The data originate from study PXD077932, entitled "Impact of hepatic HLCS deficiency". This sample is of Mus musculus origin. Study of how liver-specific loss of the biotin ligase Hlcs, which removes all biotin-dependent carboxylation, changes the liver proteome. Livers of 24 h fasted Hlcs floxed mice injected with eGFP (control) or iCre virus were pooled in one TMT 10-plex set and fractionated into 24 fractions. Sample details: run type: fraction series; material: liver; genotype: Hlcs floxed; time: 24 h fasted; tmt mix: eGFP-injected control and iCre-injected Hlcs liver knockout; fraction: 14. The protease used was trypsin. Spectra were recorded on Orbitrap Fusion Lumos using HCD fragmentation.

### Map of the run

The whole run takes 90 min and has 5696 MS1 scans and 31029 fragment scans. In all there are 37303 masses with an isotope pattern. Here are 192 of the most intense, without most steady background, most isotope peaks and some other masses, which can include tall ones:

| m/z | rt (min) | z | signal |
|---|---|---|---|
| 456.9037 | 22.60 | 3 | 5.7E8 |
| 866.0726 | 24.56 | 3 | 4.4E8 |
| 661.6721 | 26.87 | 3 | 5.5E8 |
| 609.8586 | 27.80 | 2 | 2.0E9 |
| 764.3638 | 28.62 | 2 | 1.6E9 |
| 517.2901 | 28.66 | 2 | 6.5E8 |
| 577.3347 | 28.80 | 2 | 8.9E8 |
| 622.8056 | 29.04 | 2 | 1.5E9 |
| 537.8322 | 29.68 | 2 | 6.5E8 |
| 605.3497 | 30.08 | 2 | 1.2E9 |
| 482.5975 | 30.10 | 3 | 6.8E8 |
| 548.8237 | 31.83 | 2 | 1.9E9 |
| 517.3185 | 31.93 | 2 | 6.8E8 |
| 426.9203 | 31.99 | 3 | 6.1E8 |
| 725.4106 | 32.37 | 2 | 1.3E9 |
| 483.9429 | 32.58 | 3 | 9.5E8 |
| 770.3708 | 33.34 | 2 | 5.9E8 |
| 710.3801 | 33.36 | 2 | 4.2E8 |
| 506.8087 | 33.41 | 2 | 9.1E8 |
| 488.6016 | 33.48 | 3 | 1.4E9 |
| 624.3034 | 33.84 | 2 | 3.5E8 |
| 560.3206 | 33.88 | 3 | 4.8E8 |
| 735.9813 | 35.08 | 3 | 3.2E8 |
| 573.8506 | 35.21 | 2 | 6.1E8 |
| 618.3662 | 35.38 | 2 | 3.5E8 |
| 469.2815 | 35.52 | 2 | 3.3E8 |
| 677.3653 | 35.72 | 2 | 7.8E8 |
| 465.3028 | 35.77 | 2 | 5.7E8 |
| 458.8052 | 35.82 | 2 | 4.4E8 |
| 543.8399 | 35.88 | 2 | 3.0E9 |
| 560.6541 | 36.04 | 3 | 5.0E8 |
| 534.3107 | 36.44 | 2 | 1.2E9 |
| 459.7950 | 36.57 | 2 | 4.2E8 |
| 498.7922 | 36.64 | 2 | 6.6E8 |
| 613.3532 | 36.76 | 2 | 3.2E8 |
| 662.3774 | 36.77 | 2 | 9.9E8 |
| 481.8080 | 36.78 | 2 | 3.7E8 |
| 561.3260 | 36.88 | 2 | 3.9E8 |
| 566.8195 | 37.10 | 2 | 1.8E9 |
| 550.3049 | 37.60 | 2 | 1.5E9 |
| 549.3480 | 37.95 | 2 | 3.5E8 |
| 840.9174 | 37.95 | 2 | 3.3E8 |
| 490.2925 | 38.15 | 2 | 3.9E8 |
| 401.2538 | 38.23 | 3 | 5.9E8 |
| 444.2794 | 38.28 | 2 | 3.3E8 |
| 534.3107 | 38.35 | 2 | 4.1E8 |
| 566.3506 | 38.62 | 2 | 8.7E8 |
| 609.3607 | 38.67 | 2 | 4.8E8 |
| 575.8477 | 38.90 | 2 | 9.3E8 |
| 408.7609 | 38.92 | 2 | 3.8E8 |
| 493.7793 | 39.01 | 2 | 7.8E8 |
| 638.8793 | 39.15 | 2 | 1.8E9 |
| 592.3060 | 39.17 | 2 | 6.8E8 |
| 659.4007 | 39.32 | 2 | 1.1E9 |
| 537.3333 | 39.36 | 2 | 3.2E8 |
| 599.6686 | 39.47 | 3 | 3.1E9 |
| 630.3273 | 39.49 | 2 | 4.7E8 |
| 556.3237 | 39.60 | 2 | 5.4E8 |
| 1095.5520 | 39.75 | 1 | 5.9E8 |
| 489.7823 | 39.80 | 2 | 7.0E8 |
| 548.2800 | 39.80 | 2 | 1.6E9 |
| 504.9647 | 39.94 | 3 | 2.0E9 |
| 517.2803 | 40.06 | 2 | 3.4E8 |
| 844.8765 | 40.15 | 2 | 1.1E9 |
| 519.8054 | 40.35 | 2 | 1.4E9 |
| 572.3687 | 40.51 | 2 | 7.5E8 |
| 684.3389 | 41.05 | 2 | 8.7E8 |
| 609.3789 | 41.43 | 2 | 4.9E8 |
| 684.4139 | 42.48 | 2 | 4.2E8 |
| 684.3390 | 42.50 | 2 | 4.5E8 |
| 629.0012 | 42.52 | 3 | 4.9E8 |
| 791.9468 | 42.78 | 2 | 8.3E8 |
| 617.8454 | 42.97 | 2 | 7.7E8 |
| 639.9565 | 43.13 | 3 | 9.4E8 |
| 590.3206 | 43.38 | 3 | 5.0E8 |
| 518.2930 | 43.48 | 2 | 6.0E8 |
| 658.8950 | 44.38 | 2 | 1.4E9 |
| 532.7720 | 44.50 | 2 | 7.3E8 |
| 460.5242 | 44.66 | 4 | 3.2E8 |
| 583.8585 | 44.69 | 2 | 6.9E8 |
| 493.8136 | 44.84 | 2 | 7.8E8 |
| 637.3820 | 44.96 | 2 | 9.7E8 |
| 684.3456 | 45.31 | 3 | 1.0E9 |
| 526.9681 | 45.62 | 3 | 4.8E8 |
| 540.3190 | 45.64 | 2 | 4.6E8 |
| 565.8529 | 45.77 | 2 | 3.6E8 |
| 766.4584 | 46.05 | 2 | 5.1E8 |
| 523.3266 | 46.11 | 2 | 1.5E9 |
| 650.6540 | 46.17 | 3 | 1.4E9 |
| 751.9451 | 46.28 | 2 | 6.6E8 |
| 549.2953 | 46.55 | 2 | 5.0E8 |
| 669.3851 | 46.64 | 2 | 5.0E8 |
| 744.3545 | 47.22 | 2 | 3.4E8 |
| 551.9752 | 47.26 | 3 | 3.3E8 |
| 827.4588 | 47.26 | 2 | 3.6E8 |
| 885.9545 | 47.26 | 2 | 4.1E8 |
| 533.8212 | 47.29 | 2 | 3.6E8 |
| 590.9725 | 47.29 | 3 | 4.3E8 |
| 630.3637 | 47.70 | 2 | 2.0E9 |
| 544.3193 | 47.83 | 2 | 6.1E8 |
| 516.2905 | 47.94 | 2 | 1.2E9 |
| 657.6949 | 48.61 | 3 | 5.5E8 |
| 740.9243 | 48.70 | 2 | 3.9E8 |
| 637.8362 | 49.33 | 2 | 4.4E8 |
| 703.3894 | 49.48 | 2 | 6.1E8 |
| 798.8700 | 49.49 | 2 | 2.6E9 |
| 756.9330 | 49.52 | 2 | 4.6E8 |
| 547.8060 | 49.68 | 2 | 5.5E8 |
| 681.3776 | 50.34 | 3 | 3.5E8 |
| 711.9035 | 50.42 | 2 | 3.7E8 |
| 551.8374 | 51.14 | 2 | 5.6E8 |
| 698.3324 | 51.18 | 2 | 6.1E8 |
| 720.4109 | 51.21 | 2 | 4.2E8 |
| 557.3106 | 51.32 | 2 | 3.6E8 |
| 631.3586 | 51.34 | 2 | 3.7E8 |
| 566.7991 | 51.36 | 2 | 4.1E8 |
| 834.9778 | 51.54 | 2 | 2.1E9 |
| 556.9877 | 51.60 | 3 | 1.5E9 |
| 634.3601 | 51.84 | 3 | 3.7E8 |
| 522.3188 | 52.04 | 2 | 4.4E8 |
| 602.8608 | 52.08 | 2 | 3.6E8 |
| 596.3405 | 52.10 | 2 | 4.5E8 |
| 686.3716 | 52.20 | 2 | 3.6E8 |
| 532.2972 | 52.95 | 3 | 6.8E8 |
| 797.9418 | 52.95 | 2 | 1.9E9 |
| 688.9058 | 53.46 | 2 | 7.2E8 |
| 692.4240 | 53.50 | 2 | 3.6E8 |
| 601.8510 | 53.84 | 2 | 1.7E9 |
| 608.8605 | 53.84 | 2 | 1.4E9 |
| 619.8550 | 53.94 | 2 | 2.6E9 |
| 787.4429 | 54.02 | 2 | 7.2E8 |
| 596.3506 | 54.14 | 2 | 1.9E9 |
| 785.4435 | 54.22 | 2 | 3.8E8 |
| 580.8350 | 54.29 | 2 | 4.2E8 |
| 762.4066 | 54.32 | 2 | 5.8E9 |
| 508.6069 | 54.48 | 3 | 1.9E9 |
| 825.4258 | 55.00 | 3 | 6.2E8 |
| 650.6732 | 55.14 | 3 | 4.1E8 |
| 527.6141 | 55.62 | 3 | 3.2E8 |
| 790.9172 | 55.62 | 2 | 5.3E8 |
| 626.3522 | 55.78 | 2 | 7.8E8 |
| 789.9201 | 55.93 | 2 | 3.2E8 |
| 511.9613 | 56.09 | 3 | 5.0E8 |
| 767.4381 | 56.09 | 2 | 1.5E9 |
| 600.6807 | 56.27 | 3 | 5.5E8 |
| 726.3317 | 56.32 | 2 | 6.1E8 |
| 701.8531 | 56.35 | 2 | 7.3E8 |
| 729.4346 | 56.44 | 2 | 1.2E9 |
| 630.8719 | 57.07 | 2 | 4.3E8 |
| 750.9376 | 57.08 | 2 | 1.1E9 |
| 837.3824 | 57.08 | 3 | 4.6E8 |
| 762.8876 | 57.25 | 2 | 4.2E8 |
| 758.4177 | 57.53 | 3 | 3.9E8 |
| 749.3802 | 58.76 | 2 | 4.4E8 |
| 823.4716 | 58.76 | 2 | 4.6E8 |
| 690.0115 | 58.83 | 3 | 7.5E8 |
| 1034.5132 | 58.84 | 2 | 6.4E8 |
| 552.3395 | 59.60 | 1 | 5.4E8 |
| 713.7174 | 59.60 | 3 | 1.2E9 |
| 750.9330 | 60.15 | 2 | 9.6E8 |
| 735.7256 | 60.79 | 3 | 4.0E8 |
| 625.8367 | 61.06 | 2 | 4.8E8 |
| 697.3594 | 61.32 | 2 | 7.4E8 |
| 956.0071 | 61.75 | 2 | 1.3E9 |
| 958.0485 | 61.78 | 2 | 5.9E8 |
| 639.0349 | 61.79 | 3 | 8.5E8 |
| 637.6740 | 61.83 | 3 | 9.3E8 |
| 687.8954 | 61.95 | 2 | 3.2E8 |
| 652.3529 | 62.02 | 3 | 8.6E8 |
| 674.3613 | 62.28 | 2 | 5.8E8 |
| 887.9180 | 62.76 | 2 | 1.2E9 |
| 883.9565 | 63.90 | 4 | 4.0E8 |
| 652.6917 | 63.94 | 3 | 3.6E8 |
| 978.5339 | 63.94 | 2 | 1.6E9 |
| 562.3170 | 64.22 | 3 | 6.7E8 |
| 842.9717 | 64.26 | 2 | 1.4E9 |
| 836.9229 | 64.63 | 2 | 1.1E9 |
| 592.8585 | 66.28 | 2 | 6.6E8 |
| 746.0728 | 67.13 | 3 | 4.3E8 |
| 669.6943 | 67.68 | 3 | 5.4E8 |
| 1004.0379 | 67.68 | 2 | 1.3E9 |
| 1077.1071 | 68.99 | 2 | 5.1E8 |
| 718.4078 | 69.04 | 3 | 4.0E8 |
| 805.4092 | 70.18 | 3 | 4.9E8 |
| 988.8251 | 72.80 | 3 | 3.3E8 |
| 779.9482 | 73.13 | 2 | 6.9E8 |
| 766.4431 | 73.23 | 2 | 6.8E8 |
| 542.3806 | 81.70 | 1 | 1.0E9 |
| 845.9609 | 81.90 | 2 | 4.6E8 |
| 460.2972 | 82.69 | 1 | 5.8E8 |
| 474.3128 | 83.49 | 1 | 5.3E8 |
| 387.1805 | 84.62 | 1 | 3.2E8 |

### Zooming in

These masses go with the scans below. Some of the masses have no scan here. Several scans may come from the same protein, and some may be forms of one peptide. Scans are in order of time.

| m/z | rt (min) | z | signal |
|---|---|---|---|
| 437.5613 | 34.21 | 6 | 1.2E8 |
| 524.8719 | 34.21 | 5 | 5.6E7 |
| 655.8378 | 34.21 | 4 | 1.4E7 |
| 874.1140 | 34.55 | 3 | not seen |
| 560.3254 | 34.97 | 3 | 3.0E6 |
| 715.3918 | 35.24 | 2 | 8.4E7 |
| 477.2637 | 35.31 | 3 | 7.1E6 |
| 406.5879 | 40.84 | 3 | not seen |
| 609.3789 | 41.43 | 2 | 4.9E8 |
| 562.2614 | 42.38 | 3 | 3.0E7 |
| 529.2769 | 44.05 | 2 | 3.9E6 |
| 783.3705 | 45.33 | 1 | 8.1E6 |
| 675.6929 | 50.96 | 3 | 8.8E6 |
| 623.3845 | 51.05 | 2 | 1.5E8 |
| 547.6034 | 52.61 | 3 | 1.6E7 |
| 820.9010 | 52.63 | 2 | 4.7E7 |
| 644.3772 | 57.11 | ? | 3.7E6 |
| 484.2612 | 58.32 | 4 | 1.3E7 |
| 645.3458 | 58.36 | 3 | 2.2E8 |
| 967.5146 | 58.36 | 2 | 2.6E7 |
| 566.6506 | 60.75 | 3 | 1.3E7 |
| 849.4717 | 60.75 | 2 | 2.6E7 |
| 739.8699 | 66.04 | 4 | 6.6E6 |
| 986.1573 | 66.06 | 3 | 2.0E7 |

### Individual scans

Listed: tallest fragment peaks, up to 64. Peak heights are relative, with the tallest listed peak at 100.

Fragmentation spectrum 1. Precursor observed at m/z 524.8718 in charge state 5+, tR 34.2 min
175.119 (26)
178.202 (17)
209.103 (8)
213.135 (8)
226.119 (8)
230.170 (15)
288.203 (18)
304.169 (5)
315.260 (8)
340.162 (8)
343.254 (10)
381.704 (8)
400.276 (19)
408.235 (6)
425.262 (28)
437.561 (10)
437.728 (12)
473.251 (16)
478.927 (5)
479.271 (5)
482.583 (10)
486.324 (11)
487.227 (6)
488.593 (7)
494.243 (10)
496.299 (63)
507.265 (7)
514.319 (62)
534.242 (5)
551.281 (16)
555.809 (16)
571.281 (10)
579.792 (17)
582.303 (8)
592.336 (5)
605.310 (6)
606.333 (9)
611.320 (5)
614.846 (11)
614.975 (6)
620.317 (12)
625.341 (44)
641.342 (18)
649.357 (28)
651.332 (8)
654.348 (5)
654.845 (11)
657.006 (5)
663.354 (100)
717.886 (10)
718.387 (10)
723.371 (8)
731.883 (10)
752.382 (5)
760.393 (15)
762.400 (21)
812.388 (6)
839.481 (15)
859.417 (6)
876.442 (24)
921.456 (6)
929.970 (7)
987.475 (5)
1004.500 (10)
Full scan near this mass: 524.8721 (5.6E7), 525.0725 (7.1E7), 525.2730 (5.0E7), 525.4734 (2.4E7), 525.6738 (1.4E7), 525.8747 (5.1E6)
Peak identities: 175.119 [y1] | 288.203 [y2] | 425.262 [y3] | 213.135 [y3++] | 496.299 [y4] | 625.341 [y5] | 762.400 [y6] | 381.704 [y6++] | 876.442 [y7] | 1004.500 [y8] | 551.281 [y9++] | 579.792 [y10++] | 343.254 [b1] | 400.276 [b2] | 514.319 [b3] | 839.481 [b6] | 555.809 [b8++] | 606.333 [b9++] | 663.354 [b10++] | 731.883 [b11++] | 760.393 [b12++] | 507.265 [b12+++] | 582.303 [b14+++] | 929.970 [b15++] | 620.317 [b15+++] | 408.235 [y3-NH3] | 479.271 [y4-NH3] | 304.169 [y5-H2O++] | 859.417 [y7-NH3] | 987.475 [y8-NH3] | 494.243 [y8-NH3++] | 571.281 [y10-NH3++] | 654.348 [b10-H2O++] | 654.845 [b10-NH3++] | 723.371 [b11-NH3++] | 921.456 [b15-NH3++] | 315.260 [a1] | 486.324 [a3] | 209.103 [int AH] | 226.119 [int PQ] | 340.162 [int PQN] | 487.227 [int RDTN] | 230.170 [tag ion]
What it could be: {"(tmt)-IGNPLDRDTNHGPQNHEAHLR": "99%"}

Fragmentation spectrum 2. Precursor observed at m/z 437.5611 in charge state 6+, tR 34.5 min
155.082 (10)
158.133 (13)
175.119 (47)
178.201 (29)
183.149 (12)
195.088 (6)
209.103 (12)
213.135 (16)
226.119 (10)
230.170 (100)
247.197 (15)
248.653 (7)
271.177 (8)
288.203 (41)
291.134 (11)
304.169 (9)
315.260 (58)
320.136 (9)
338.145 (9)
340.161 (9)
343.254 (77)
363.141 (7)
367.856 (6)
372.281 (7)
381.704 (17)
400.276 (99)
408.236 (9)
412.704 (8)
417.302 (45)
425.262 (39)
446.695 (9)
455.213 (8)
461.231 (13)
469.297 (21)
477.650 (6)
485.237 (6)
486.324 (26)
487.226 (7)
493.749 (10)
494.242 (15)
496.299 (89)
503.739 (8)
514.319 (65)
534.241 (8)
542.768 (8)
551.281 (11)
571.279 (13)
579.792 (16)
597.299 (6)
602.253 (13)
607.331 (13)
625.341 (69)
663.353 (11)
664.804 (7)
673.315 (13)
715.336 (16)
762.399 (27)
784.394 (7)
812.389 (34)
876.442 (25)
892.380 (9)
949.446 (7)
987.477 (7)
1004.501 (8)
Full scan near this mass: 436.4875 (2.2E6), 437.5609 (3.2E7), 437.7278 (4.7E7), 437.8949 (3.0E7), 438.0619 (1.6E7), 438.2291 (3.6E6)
The same neutral mass as scan 1, at another charge and at about the same time. The peaks in common include that scan's y4, y5, y6, y6++, y7, y8, y9++ and y10++.
Peak identities: 175.119 [y1] | 288.203 [y2] | 425.262 [y3] | 213.135 [y3++] | 496.299 [y4] | 248.653 [y4++] | 625.341 [y5] | 762.399 [y6] | 381.704 [y6++] | 876.442 [y7] | 1004.501 [y8] | 551.281 [y9++] | 367.856 [y9+++] | 579.792 [y10++] | 343.254 [b1] | 400.276 [b2] | 514.319 [b3] | 663.353 [b10++] | 271.177 [y2-NH3] | 408.236 [y3-NH3] | 607.331 [y5-H2O] | 304.169 [y5-H2O++] | 987.477 [y8-NH3] | 493.749 [y8-H2O++] | 494.242 [y8-NH3++] | 542.768 [y9-NH3++] | 571.279 [y10-NH3++] | 315.260 [a1] | 372.281 [a2] | 486.324 [a3] | 155.082 [int GP] | 195.088 [int HG] | 209.103 [int AH] | 226.119 [int PQ] | 320.136 [int HEA-H2O] | 338.145 [int HEA] | 340.161 [int PQN] | 487.226 [int RDTN] | 597.299 [int PLDRD] | 230.170 [tag ion]
What it could be: {"(tmt)-IGNPLDRDTNHGPQNHEAHLR": "99%"}

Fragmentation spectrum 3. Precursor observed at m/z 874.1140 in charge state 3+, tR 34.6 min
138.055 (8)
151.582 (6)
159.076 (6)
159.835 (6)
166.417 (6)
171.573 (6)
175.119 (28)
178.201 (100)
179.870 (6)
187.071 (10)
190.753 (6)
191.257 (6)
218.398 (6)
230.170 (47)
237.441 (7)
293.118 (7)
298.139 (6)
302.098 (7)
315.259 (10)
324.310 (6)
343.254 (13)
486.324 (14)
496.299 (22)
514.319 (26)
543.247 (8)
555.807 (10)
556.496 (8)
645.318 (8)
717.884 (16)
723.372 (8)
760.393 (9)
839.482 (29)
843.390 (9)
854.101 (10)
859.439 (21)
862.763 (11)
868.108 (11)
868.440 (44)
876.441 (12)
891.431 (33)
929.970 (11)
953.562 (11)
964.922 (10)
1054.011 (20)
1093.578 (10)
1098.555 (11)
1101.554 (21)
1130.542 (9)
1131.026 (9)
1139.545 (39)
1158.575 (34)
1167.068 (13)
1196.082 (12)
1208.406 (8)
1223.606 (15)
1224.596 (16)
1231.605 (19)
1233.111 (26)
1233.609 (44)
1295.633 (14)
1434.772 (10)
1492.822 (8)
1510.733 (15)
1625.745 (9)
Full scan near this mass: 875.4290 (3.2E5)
The same neutral mass as scan 1, in a different charge state and at about the same time. The peaks in common include that scan's b3, b6, b8++, b12++, b15++, y1, y4 and y7.
Peak identities: 175.119 [y1] | 496.299 [y4] | 876.441 [y7] | 1101.554 [y9] | 1158.575 [y10] | 1295.633 [y11] | 1510.733 [y13] | 1625.745 [y14] | 891.431 [y15++] | 1054.011 [y18++] | 1139.545 [y20++] | 343.254 [b1] | 514.319 [b3] | 839.482 [b6] | 555.807 [b8++] | 760.393 [b12++] | 929.970 [b15++] | 1167.068 [b19++] | 1223.606 [b20++] | 1130.542 [y20-H2O++] | 1131.026 [y20-NH3++] | 1093.578 [b8-NH3] | 723.372 [b11-NH3++] | 315.259 [a1] | 486.324 [a3] | 868.108 [parent-H2O+++] | 868.440 [parent-NH3+++] | 230.170 [tag ion]
What it could be: {"(tmt)-IGNPLDRDTNHGPQNHEAHLR": "99%"}

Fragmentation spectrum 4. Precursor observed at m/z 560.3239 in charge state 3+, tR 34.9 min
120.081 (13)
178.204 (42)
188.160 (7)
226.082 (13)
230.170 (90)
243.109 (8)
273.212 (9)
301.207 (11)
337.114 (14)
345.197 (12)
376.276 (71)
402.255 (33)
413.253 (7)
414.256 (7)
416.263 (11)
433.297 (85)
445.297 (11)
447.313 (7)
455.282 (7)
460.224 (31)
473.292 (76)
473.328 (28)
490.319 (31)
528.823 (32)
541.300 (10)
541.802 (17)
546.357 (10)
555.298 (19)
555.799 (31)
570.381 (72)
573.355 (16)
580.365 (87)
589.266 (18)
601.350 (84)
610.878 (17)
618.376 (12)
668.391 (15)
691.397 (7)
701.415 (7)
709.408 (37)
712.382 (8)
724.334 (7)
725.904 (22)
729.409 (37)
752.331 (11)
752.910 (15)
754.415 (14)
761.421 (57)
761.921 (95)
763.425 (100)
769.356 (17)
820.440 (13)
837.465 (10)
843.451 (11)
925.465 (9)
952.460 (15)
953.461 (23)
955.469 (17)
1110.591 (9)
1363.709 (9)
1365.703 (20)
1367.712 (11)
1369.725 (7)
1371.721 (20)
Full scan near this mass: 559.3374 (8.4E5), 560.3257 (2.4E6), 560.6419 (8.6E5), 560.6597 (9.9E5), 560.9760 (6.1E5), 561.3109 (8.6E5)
Peak identities: 376.276 [y1] | 473.328 [y2] | 570.381 [y3] | 345.197 [b1] | 460.224 [b2] | 589.266 [b3] | 752.331 [b4] | 555.298 [b5++] | 724.334 [a4] | 230.170 [tag ion]
What it could be: {"(tmt)-DDEYK(tmt)PPK(tmt)": "99%"}
Probable second peptide in the scan: (tmt)-ATAQQNQEFGK(tmt) (3+, m/z 560.64): 402.255 [b2] | 433.297 [y2] | 473.292 [b3] | 580.365 [y3] | 601.350 [b4] | 709.408 [y4] | 729.409 [b5] | 837.465 [y5] | 843.451 [b6]

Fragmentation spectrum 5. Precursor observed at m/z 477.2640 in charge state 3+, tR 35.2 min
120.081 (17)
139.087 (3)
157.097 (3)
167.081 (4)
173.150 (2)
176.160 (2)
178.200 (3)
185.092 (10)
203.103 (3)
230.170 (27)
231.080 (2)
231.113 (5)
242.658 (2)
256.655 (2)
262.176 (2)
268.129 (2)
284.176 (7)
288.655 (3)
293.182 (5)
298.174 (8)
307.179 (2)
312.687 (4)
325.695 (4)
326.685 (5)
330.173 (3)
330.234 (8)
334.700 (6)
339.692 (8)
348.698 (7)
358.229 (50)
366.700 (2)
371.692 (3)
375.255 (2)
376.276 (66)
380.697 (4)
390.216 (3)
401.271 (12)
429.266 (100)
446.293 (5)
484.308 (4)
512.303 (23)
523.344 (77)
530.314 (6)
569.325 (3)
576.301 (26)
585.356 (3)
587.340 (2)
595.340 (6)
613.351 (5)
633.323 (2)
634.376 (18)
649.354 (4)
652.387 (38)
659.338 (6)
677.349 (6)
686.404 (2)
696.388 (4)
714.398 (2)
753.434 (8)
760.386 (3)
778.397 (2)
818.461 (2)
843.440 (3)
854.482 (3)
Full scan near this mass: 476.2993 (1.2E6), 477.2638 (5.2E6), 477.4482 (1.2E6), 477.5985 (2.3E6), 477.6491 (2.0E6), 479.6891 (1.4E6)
Peak identities: 376.276 [y1] | 523.344 [y2] | 262.176 [y2++] | 652.387 [y3] | 753.434 [y4] | 854.482 [y5] | 358.229 [b1] | 429.266 [b2] | 576.301 [b3] | 677.349 [b4] | 778.397 [b5] | 634.376 [y3-H2O] | 512.303 [b3-CH4SO] | 613.351 [b4-CH4SO] | 659.338 [b4-H2O] | 714.398 [b5-CH4SO] | 760.386 [b5-H2O] | 843.440 [b6-CH4SO] | 330.234 [a1] | 401.271 [a2] | 649.354 [a4] | 185.092 [int TT-H2O] | 203.103 [int TT] | 120.081 [Imm-F] | 230.170 [tag ion]
What it could be: {"(tmt)-QAM(ox)TTEFK(tmt)": "99%"}

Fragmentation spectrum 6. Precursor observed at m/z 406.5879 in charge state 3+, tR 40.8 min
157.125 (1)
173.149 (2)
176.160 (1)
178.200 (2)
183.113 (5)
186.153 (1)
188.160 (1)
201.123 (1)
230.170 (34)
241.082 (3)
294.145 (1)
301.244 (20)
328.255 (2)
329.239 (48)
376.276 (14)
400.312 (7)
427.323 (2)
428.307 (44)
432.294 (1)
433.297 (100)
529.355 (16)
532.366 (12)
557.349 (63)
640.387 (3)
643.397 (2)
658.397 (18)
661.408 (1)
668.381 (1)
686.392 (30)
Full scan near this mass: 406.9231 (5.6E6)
Peak identities: 376.276 [y1] | 433.297 [y2] | 532.366 [y3] | 661.408 [y4] | 329.239 [b1] | 428.307 [b2] | 557.349 [b3] | 686.392 [b4] | 643.397 [y4-H2O] | 668.381 [b4-H2O] | 301.244 [a1] | 400.312 [a2] | 529.355 [a3] | 658.397 [a4] | 230.170 [tag ion]
What it could be: {"(tmt)-VVEEVGK(tmt)": "99%"}

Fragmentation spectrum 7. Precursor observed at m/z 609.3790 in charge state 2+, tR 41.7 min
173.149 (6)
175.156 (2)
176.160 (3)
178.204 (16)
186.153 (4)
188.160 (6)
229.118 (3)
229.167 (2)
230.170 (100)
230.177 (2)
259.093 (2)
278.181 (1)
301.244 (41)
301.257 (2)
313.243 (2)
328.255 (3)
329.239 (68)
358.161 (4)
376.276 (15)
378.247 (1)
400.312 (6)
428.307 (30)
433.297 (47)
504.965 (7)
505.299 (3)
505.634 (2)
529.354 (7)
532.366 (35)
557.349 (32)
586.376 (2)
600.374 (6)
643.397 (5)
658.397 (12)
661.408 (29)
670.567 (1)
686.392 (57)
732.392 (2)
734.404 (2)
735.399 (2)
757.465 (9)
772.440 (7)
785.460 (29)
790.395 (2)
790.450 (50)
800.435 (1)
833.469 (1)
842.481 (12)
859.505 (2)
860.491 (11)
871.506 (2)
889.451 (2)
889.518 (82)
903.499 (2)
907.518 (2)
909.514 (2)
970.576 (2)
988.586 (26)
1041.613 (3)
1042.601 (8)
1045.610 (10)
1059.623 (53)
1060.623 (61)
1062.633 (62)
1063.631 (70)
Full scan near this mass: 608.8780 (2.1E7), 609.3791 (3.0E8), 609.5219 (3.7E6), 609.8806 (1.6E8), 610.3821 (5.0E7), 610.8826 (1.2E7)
Same neutral mass as scan 6, at another charge. Recurring here: scan 6's b1, b2, b3, b4, y1, y2, y3 and y4.
Peak identities: 376.276 [y1] | 433.297 [y2] | 532.366 [y3] | 661.408 [y4] | 790.450 [y5] | 889.518 [y6] | 329.239 [b1] | 428.307 [b2] | 557.349 [b3] | 686.392 [b4] | 785.460 [b5] | 842.481 [b6] | 643.397 [y4-H2O] | 772.440 [y5-H2O] | 871.506 [y6-H2O] | 301.244 [a1] | 400.312 [a2] | 529.354 [a3] | 658.397 [a4] | 757.465 [a5] | 600.374 [parent-H2O++] | 229.118 [int VE] | 259.093 [int EE] | 358.161 [int VEE] | 230.170 [tag ion]
What it could be: {"(tmt)-VVEEVGK(tmt)": "99%"}

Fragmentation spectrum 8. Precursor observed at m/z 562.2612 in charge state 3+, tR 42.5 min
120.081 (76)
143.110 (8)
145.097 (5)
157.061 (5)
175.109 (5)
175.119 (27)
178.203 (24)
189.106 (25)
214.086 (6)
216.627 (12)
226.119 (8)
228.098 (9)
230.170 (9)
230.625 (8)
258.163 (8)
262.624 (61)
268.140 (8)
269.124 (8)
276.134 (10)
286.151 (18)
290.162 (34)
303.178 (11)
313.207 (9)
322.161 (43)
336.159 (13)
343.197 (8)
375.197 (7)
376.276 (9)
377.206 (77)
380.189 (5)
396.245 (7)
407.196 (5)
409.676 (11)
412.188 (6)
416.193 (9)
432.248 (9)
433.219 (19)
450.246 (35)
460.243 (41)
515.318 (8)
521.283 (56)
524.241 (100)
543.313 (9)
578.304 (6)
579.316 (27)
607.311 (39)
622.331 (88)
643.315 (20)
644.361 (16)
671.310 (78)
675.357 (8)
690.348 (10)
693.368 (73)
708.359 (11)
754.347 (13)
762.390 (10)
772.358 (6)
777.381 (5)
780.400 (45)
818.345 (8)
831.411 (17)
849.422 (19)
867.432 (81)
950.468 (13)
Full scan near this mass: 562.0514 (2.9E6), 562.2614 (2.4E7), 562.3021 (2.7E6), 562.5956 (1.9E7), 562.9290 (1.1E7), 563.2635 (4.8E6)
Peak identities: 175.119 [y1] | 303.178 [y2] | 450.246 [y3] | 521.283 [y4] | 622.331 [y5] | 693.368 [y6] | 780.400 [y7] | 867.432 [y8] | 524.241 [b2] | 671.310 [b3] | 818.345 [b4] | 286.151 [y2-NH3] | 433.219 [y3-NH3] | 675.357 [y6-H2O] | 762.390 [y7-H2O] | 849.422 [y8-H2O] | 950.468 [y9-CH4SO] | 754.347 [b4-CH4SO] | 643.315 [a3] | 276.134 [int FQ] | 120.081 [Imm-F] | 230.170 [tag ion]
What it could be: {"(tmt)-MM(diox)FM(ox)SSATAFQR": "60%", "(tmt)-M(diox)MFM(ox)SSATAFQR": "30%"}
Localization is not certain.

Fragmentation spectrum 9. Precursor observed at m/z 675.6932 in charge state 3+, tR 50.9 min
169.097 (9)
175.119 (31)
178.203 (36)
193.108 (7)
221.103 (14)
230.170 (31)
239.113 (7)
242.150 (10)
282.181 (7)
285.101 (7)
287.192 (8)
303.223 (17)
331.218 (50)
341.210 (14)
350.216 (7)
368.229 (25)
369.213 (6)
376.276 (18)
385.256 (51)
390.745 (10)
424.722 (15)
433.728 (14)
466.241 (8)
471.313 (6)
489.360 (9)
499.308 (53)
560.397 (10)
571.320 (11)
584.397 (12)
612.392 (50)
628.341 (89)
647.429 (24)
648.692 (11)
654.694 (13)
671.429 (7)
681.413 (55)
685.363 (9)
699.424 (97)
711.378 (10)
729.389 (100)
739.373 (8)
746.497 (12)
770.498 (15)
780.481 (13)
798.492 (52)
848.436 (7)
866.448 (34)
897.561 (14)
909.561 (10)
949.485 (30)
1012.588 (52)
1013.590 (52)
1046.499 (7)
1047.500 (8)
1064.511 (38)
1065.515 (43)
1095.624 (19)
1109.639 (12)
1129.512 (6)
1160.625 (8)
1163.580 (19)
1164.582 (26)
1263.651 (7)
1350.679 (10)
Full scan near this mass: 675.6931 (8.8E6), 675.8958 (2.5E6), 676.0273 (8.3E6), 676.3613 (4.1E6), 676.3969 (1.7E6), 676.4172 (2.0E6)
Peak identities: 175.119 [y1] | 385.256 [y3] | 571.320 [y5] | 628.341 [y6] | 729.389 [y7] | 866.448 [y8] | 433.728 [y8++] | 331.218 [b1] | 499.308 [b3] | 612.392 [b4] | 699.424 [b5] | 798.492 [b6] | 897.561 [b7] | 1012.588 [b8] | 368.229 [y3-NH3] | 711.378 [y7-H2O] | 848.436 [y8-H2O] | 424.722 [y8-H2O++] | 949.485 [y9-CH4SO] | 1064.511 [y10-CH4SO] | 1163.580 [y11-CH4SO] | 681.413 [b5-H2O] | 780.481 [b6-H2O] | 1095.624 [b9-CH4SO] | 303.223 [a1] | 471.313 [a3] | 584.397 [a4] | 671.429 [a5] | 770.498 [a6] | 169.097 [int PA] | 221.103 [int HT-H2O] | 239.113 [int HT] | 282.181 [int PAL] | 285.101 [int M(ox)H] | 369.213 [int PALS] | 230.170 [tag ion] | 1013.590 [b8 M+1] | 1065.515 [y10-CH4SO M+1] | 1164.582 [y11-CH4SO M+1]
What it could be: {"(tmt)-TPALSVVDM(ox)HTGGEPLR": "99%"}

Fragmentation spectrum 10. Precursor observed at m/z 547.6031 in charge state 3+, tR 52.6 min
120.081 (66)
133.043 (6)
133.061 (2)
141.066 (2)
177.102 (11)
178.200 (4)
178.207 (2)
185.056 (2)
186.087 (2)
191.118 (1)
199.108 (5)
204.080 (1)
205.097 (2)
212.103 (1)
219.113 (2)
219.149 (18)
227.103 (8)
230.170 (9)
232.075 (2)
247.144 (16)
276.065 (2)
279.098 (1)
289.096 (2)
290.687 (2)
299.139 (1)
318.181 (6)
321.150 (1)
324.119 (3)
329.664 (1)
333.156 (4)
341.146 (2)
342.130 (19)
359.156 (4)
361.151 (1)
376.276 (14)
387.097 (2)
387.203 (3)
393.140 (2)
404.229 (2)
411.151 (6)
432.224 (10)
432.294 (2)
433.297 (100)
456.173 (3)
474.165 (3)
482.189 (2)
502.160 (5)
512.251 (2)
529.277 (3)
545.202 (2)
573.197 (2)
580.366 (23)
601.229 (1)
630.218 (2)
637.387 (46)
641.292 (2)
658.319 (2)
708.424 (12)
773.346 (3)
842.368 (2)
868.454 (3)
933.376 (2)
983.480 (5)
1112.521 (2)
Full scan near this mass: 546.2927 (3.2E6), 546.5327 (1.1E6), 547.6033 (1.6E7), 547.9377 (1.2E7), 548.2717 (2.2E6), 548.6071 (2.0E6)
Peak identities: 376.276 [y1] | 433.297 [y2] | 580.366 [y3] | 290.687 [y3++] | 637.387 [y4] | 708.424 [y5] | 868.454 [y6] | 983.480 [y7] | 1112.521 [y8] | 247.144 [b2] | 318.181 [b3] | 432.224 [b4] | 529.277 [b5] | 658.319 [b6] | 773.346 [b7] | 933.376 [b8] | 512.251 [b5-NH3] | 641.292 [b6-NH3] | 219.149 [a2] | 404.229 [a4] | 177.102 [int GF-CO] | 186.087 [int AN] | 191.118 [int FA-CO] | 199.108 [int PE-CO] | 204.080 [int C(cam)A-CO] | 205.097 [int GF] | 212.103 [int NP] | 219.113 [int FA] | 227.103 [int PE] | 232.075 [int C(cam)A] | 276.065 [int DC(cam)] | 289.096 [int C(cam)AG] | 324.119 [int PED-H2O] | 333.156 [int FAN] | 341.146 [int NPE] | 342.130 [int PED] | 456.173 [int NPED] | 502.160 [int PEDC(cam)] | 573.197 [int PEDC(cam)A] | 630.218 [int PEDC(cam)AG] | 120.081 [Imm-F] | 133.043 [Imm-C(cam)] | 230.170 [tag ion]
What it could be: {"VFANPEDC(cam)AGFGK(tmt)": "99%"}

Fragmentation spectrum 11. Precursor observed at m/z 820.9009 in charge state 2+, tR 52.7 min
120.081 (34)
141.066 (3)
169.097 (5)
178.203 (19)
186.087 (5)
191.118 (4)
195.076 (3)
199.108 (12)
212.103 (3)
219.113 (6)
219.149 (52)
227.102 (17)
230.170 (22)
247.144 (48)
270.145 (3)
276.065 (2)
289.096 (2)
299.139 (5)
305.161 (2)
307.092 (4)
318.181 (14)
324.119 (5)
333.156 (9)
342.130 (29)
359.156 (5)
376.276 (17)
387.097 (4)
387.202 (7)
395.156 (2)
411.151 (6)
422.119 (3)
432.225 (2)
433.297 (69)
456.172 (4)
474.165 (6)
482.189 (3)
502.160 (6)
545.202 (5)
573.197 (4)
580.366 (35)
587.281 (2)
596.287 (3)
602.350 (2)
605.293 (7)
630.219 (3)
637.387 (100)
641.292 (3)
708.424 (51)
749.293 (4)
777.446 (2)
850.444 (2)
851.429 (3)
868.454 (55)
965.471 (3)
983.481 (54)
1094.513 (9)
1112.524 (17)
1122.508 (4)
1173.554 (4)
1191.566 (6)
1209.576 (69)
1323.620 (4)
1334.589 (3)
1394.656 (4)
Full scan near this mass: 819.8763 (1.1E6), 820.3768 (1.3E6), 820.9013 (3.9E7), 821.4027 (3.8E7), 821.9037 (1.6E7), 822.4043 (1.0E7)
The same neutral mass as scan 10, in a different charge state and at about the same time. The peaks in common include scan 10's y1, y2, y3, y4, y5, y6, y7 and y8.
Peak identities: 376.276 [y1] | 433.297 [y2] | 580.366 [y3] | 637.387 [y4] | 708.424 [y5] | 868.454 [y6] | 983.481 [y7] | 1112.524 [y8] | 1209.576 [y9] | 605.293 [y9++] | 1323.620 [y10] | 1394.656 [y11] | 247.144 [b2] | 318.181 [b3] | 432.225 [b4] | 851.429 [y6-NH3] | 965.471 [y7-H2O] | 1094.513 [y8-H2O] | 1191.566 [y9-H2O] | 596.287 [y9-H2O++] | 641.292 [b6-NH3] | 219.149 [a2] | 186.087 [int AN] | 191.118 [int FA-CO] | 199.108 [int PE-CO] | 212.103 [int NP] | 219.113 [int FA] | 227.102 [int PE] | 276.065 [int DC(cam)] | 289.096 [int C(cam)AG] | 324.119 [int PED-H2O] | 333.156 [int FAN] | 342.130 [int PED] | 456.172 [int NPED] | 502.160 [int PEDC(cam)] | 573.197 [int PEDC(cam)A] | 630.219 [int PEDC(cam)AG] | 120.081 [Imm-F] | 230.170 [tag ion]
What it could be: {"VFANPEDC(cam)AGFGK(tmt)": "99%"}

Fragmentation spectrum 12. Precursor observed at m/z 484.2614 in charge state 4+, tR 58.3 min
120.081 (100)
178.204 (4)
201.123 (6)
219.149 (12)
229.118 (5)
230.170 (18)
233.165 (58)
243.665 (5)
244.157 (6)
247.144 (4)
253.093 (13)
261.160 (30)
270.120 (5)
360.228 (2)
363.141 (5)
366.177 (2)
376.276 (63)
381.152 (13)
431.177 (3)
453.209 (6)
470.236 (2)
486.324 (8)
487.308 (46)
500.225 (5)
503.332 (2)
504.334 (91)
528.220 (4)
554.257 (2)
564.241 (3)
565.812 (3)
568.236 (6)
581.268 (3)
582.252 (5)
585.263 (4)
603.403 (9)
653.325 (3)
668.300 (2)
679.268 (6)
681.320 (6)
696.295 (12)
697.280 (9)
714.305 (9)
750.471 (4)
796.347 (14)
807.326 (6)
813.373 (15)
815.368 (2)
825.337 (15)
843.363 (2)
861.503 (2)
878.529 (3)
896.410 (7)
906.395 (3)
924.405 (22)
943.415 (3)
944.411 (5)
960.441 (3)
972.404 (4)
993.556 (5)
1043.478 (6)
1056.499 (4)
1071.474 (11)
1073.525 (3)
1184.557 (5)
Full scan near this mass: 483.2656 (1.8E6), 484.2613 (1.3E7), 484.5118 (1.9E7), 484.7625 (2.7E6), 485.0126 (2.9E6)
Peak identities: 376.276 [y1] | 504.334 [y2] | 603.403 [y3] | 750.471 [y4] | 878.529 [y5] | 993.556 [y6] | 565.812 [y7++] | 261.160 [b2] | 360.228 [b3] | 1056.499 [b9] | 1184.557 [b10] | 486.324 [y2-H2O] | 487.308 [y2-NH3] | 244.157 [y2-NH3++] | 861.503 [y5-NH3] | 233.165 [a2] | 201.123 [int SI] | 219.149 [int FV-CO] | 229.118 [int VE] | 247.144 [int FV] | 253.093 [int HD] | 366.177 [int IHD] | 381.152 [int HDQ] | 431.177 [int VEDS] | 453.209 [int DSIH] | 528.220 [int HDQF] | 120.081 [Imm-F] | 230.170 [tag ion]
What it could be: {"LFVEDSIHDQFVQK(tmt)": "99%"}

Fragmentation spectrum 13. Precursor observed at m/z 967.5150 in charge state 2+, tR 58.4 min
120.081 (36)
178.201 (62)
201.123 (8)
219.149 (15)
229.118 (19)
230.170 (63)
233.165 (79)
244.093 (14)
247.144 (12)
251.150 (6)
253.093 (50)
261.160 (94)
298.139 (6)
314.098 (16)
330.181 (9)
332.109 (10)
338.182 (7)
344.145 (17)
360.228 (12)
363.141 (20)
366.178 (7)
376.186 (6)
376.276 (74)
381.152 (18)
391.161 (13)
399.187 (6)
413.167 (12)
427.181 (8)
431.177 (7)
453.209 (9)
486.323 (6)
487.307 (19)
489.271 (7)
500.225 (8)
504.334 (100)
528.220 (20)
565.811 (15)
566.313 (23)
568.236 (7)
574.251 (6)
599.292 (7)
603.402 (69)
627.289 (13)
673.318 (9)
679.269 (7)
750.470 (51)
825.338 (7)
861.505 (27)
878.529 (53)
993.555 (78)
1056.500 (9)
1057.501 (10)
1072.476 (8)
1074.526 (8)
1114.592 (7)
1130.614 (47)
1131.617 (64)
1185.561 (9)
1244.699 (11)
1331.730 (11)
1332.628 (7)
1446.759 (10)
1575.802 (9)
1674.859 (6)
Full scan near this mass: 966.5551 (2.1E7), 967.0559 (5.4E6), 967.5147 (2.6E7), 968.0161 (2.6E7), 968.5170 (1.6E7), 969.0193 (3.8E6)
The same neutral mass as scan 12, at another charge and at about the same time. Shared peaks include scan 12's b9, y1, y2, y3, y4, y5, y6 and y7++.
Peak identities: 376.276 [y1] | 504.334 [y2] | 603.402 [y3] | 750.470 [y4] | 878.529 [y5] | 993.555 [y6] | 1130.614 [y7] | 565.811 [y7++] | 261.160 [b2] | 360.228 [b3] | 489.271 [b4] | 1056.500 [b9] | 486.323 [y2-H2O] | 487.307 [y2-NH3] | 861.505 [y5-NH3] | 673.318 [b6-H2O] | 233.165 [a2] | 201.123 [int SI] | 219.149 [int FV-CO] | 229.118 [int VE] | 244.093 [int DQ] | 247.144 [int FV] | 251.150 [int IH] | 253.093 [int HD] | 314.098 [int EDS-H2O] | 332.109 [int EDS] | 338.182 [int SIH] | 344.145 [int VED] | 366.178 [int IHD] | 376.186 [int FVE] | 381.152 [int HDQ] | 391.161 [int DQF] | 431.177 [int VEDS] | 453.209 [int DSIH] | 528.220 [int HDQF] | 120.081 [Imm-F] | 230.170 [tag ion] | 1057.501 [b9 M+1] | 1131.617 [y7 M+1]
What it could be: {"LFVEDSIHDQFVQK(tmt)": "99%"}

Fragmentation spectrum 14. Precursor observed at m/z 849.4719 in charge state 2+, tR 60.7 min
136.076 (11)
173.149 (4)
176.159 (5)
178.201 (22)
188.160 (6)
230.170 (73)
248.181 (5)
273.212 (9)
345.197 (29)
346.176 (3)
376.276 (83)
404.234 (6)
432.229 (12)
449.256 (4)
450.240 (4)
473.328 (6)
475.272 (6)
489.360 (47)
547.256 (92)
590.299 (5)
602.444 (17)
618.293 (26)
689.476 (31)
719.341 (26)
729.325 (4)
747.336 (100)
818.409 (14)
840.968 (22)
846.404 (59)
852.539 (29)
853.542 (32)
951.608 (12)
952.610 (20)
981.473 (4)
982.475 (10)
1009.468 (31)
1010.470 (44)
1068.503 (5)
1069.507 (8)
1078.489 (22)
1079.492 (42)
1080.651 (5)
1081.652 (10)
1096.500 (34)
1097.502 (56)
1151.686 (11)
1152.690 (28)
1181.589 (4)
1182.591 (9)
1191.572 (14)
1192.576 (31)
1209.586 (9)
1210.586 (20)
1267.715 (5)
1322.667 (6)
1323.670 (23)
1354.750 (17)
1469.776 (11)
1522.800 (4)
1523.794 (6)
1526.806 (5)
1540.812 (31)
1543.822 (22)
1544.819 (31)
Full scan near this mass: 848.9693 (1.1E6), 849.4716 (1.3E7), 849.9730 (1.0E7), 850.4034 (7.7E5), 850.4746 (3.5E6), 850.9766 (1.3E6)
Peak identities: 376.276 [y1] | 489.360 [y2] | 602.444 [y3] | 689.476 [y4] | 852.539 [y5] | 951.608 [y6] | 1080.651 [y7] | 1151.686 [y8] | 345.197 [b1] | 432.229 [b2] | 547.256 [b3] | 618.293 [b4] | 747.336 [b5] | 846.404 [b6] | 1009.468 [b7] | 1096.500 [b8] | 1209.586 [b9] | 1322.667 [b10] | 729.325 [b5-H2O] | 1078.489 [b8-H2O] | 1191.572 [b9-H2O] | 404.234 [a2] | 590.299 [a4] | 719.341 [a5] | 818.409 [a6] | 981.473 [a7] | 1068.503 [a8] | 1181.589 [a9] | 136.076 [Imm-Y] | 230.170 [tag ion]
What it could be: {"(tmt)-DSDAEVYSIIK(tmt)": "99%"}

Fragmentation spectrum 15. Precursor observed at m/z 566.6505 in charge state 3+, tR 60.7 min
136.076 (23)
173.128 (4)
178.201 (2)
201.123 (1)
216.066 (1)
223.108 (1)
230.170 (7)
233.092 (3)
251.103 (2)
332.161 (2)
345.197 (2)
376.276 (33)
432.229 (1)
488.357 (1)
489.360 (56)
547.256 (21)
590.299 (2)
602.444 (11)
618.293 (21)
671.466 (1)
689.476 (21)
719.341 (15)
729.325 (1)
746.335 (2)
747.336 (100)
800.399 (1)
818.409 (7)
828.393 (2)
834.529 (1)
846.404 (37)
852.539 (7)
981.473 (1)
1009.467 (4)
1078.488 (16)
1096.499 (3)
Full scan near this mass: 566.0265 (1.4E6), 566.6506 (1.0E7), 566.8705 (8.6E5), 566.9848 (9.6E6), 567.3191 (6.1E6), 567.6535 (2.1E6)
Same neutral mass as scan 14, in a different charge state and at about the same time. Recurring here: scan 14's b6, b7, b8, y1, y2, y3, y4 and y5.
Peak identities: 376.276 [y1] | 489.360 [y2] | 602.444 [y3] | 689.476 [y4] | 852.539 [y5] | 345.197 [b1] | 432.229 [b2] | 547.256 [b3] | 618.293 [b4] | 747.336 [b5] | 846.404 [b6] | 1009.467 [b7] | 1096.499 [b8] | 671.466 [y4-H2O] | 834.529 [y5-H2O] | 729.325 [b5-H2O] | 828.393 [b6-H2O] | 1078.488 [b8-H2O] | 590.299 [a4] | 719.341 [a5] | 818.409 [a6] | 981.473 [a7] | 173.128 [int SI-CO] | 201.123 [int SI] | 223.108 [int YS-CO] | 233.092 [int YS-H2O] | 251.103 [int YS] | 136.076 [Imm-Y] | 230.170 [tag ion]
What it could be: {"(tmt)-DSDAEVYSIIK(tmt)": "99%"}

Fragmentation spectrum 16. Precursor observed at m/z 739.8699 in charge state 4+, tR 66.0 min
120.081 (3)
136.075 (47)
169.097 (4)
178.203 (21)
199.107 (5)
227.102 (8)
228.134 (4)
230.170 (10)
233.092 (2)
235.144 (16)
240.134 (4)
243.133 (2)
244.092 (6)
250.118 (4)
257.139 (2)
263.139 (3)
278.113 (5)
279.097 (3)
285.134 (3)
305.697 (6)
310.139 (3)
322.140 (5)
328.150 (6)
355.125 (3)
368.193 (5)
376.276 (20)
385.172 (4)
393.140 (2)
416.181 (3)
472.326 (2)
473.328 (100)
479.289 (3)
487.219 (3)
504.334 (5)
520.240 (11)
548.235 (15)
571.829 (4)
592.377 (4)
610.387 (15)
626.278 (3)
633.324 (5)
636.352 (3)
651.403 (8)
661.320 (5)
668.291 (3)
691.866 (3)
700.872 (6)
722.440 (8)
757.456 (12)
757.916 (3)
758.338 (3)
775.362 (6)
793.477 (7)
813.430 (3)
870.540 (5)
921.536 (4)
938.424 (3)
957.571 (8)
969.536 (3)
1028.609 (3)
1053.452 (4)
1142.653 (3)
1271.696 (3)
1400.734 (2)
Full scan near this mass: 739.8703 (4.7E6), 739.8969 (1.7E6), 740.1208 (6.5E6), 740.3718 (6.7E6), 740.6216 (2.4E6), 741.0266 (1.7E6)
Peak identities: 376.276 [y1] | 473.328 [y2] | 610.387 [y3] | 305.697 [y3++] | 757.456 [y4] | 870.540 [y5] | 957.571 [y6] | 479.289 [y6++] | 1028.609 [y7] | 1142.653 [y8] | 571.829 [y8++] | 1271.696 [y9] | 636.352 [y9++] | 1400.734 [y10] | 700.872 [y10++] | 263.139 [b2] | 592.377 [y3-H2O] | 691.866 [y10-H2O++] | 235.144 [a2] | 199.107 [int PE-CO] | 227.102 [int PE] | 228.134 [int IN] | 243.133 [int LE] | 244.092 [int DQ] | 250.118 [int NY-CO] | 257.139 [int FH-CO] | 278.113 [int NY] | 279.097 [int YD] | 285.134 [int FH] | 310.139 [int PET-H2O] | 322.140 [int TGY] | 328.150 [int PET] | 385.172 [int PETG] | 393.140 [int NYD] | 520.240 [int YDQL] | 548.235 [int PETGY] | 661.320 [int PETGYI] | 120.081 [Imm-F] | 136.075 [Imm-Y] | 230.170 [tag ion]
What it could be: {"VYPETGYINYDQLEENASLFHPK(tmt)": "99%"}

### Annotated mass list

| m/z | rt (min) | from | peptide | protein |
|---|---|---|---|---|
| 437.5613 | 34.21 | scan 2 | (tmt)-IGNPLDRDTNHGPQNHEAHLR | Aldh1l1 |
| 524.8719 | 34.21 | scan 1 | (tmt)-IGNPLDRDTNHGPQNHEAHLR | Aldh1l1 |
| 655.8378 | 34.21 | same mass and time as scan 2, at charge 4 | (tmt)-IGNPLDRDTNHGPQNHEAHLR | Aldh1l1 |
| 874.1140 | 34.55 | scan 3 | (tmt)-IGNPLDRDTNHGPQNHEAHLR | Aldh1l1 |
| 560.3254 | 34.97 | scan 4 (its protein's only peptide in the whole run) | (tmt)-DDEYK(tmt)PPK(tmt) | Slc30a7 (rests on one peptide) |
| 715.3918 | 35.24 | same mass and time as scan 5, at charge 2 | (tmt)-QAM(ox)TTEFK(tmt) | Shmt1 |
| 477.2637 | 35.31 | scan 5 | (tmt)-QAM(ox)TTEFK(tmt) | Shmt1 |
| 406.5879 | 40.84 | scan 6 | (tmt)-VVEEVGK(tmt) | Aldh1l1 |
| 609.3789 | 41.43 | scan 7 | (tmt)-VVEEVGK(tmt) | Aldh1l1 |
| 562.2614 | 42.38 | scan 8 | (tmt)-MM(diox)FM(ox)SSATAFQR (site uncertain) | Mgst1 |
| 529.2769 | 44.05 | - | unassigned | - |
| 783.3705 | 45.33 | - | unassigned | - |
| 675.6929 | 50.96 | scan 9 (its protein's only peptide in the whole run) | (tmt)-TPALSVVDM(ox)HTGGEPLR | L3hypdh (rests on one peptide) |
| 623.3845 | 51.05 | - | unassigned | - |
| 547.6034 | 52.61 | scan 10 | VFANPEDC(cam)AGFGK(tmt) | Mgst1 |
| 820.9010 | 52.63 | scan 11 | VFANPEDC(cam)AGFGK(tmt) | Mgst1 |
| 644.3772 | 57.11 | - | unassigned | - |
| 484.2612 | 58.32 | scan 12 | LFVEDSIHDQFVQK(tmt) | Aldh1l1 |
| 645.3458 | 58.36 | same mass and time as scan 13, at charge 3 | LFVEDSIHDQFVQK(tmt) | Aldh1l1 |
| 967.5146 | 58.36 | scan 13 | LFVEDSIHDQFVQK(tmt) | Aldh1l1 |
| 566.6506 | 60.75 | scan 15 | (tmt)-DSDAEVYSIIK(tmt) | Shmt1 |
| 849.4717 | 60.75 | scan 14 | (tmt)-DSDAEVYSIIK(tmt) | Shmt1 |
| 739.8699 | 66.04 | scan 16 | VYPETGYINYDQLEENASLFHPK(tmt) | Shmt1 |
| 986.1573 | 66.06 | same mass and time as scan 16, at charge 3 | VYPETGYINYDQLEENASLFHPK(tmt) | Shmt1 |

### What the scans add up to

- Scans 1, 2, 3, 6, 7, 12 and 13: 3 peptides of Cytosolic 10-formyltetrahydrofolate dehydrogenase (Aldh1l1, Q8R0Y6). These scans cover residues 713-733 and 736-756 of its 902 residues.
- Scans 5, 14, 15 and 16: 3 peptides of Serine hydroxymethyltransferase, cytosolic (Shmt1, P50431). These scans cover residues 22-32, 168-190 and 312-319 of its 478 residues.
- Scans 8, 10 and 11: 2 peptides of Microsomal glutathione S-transferase 1 (Mgst1, Q91VS7). These scans cover residues 27-38 and 43-55 of its 155 residues.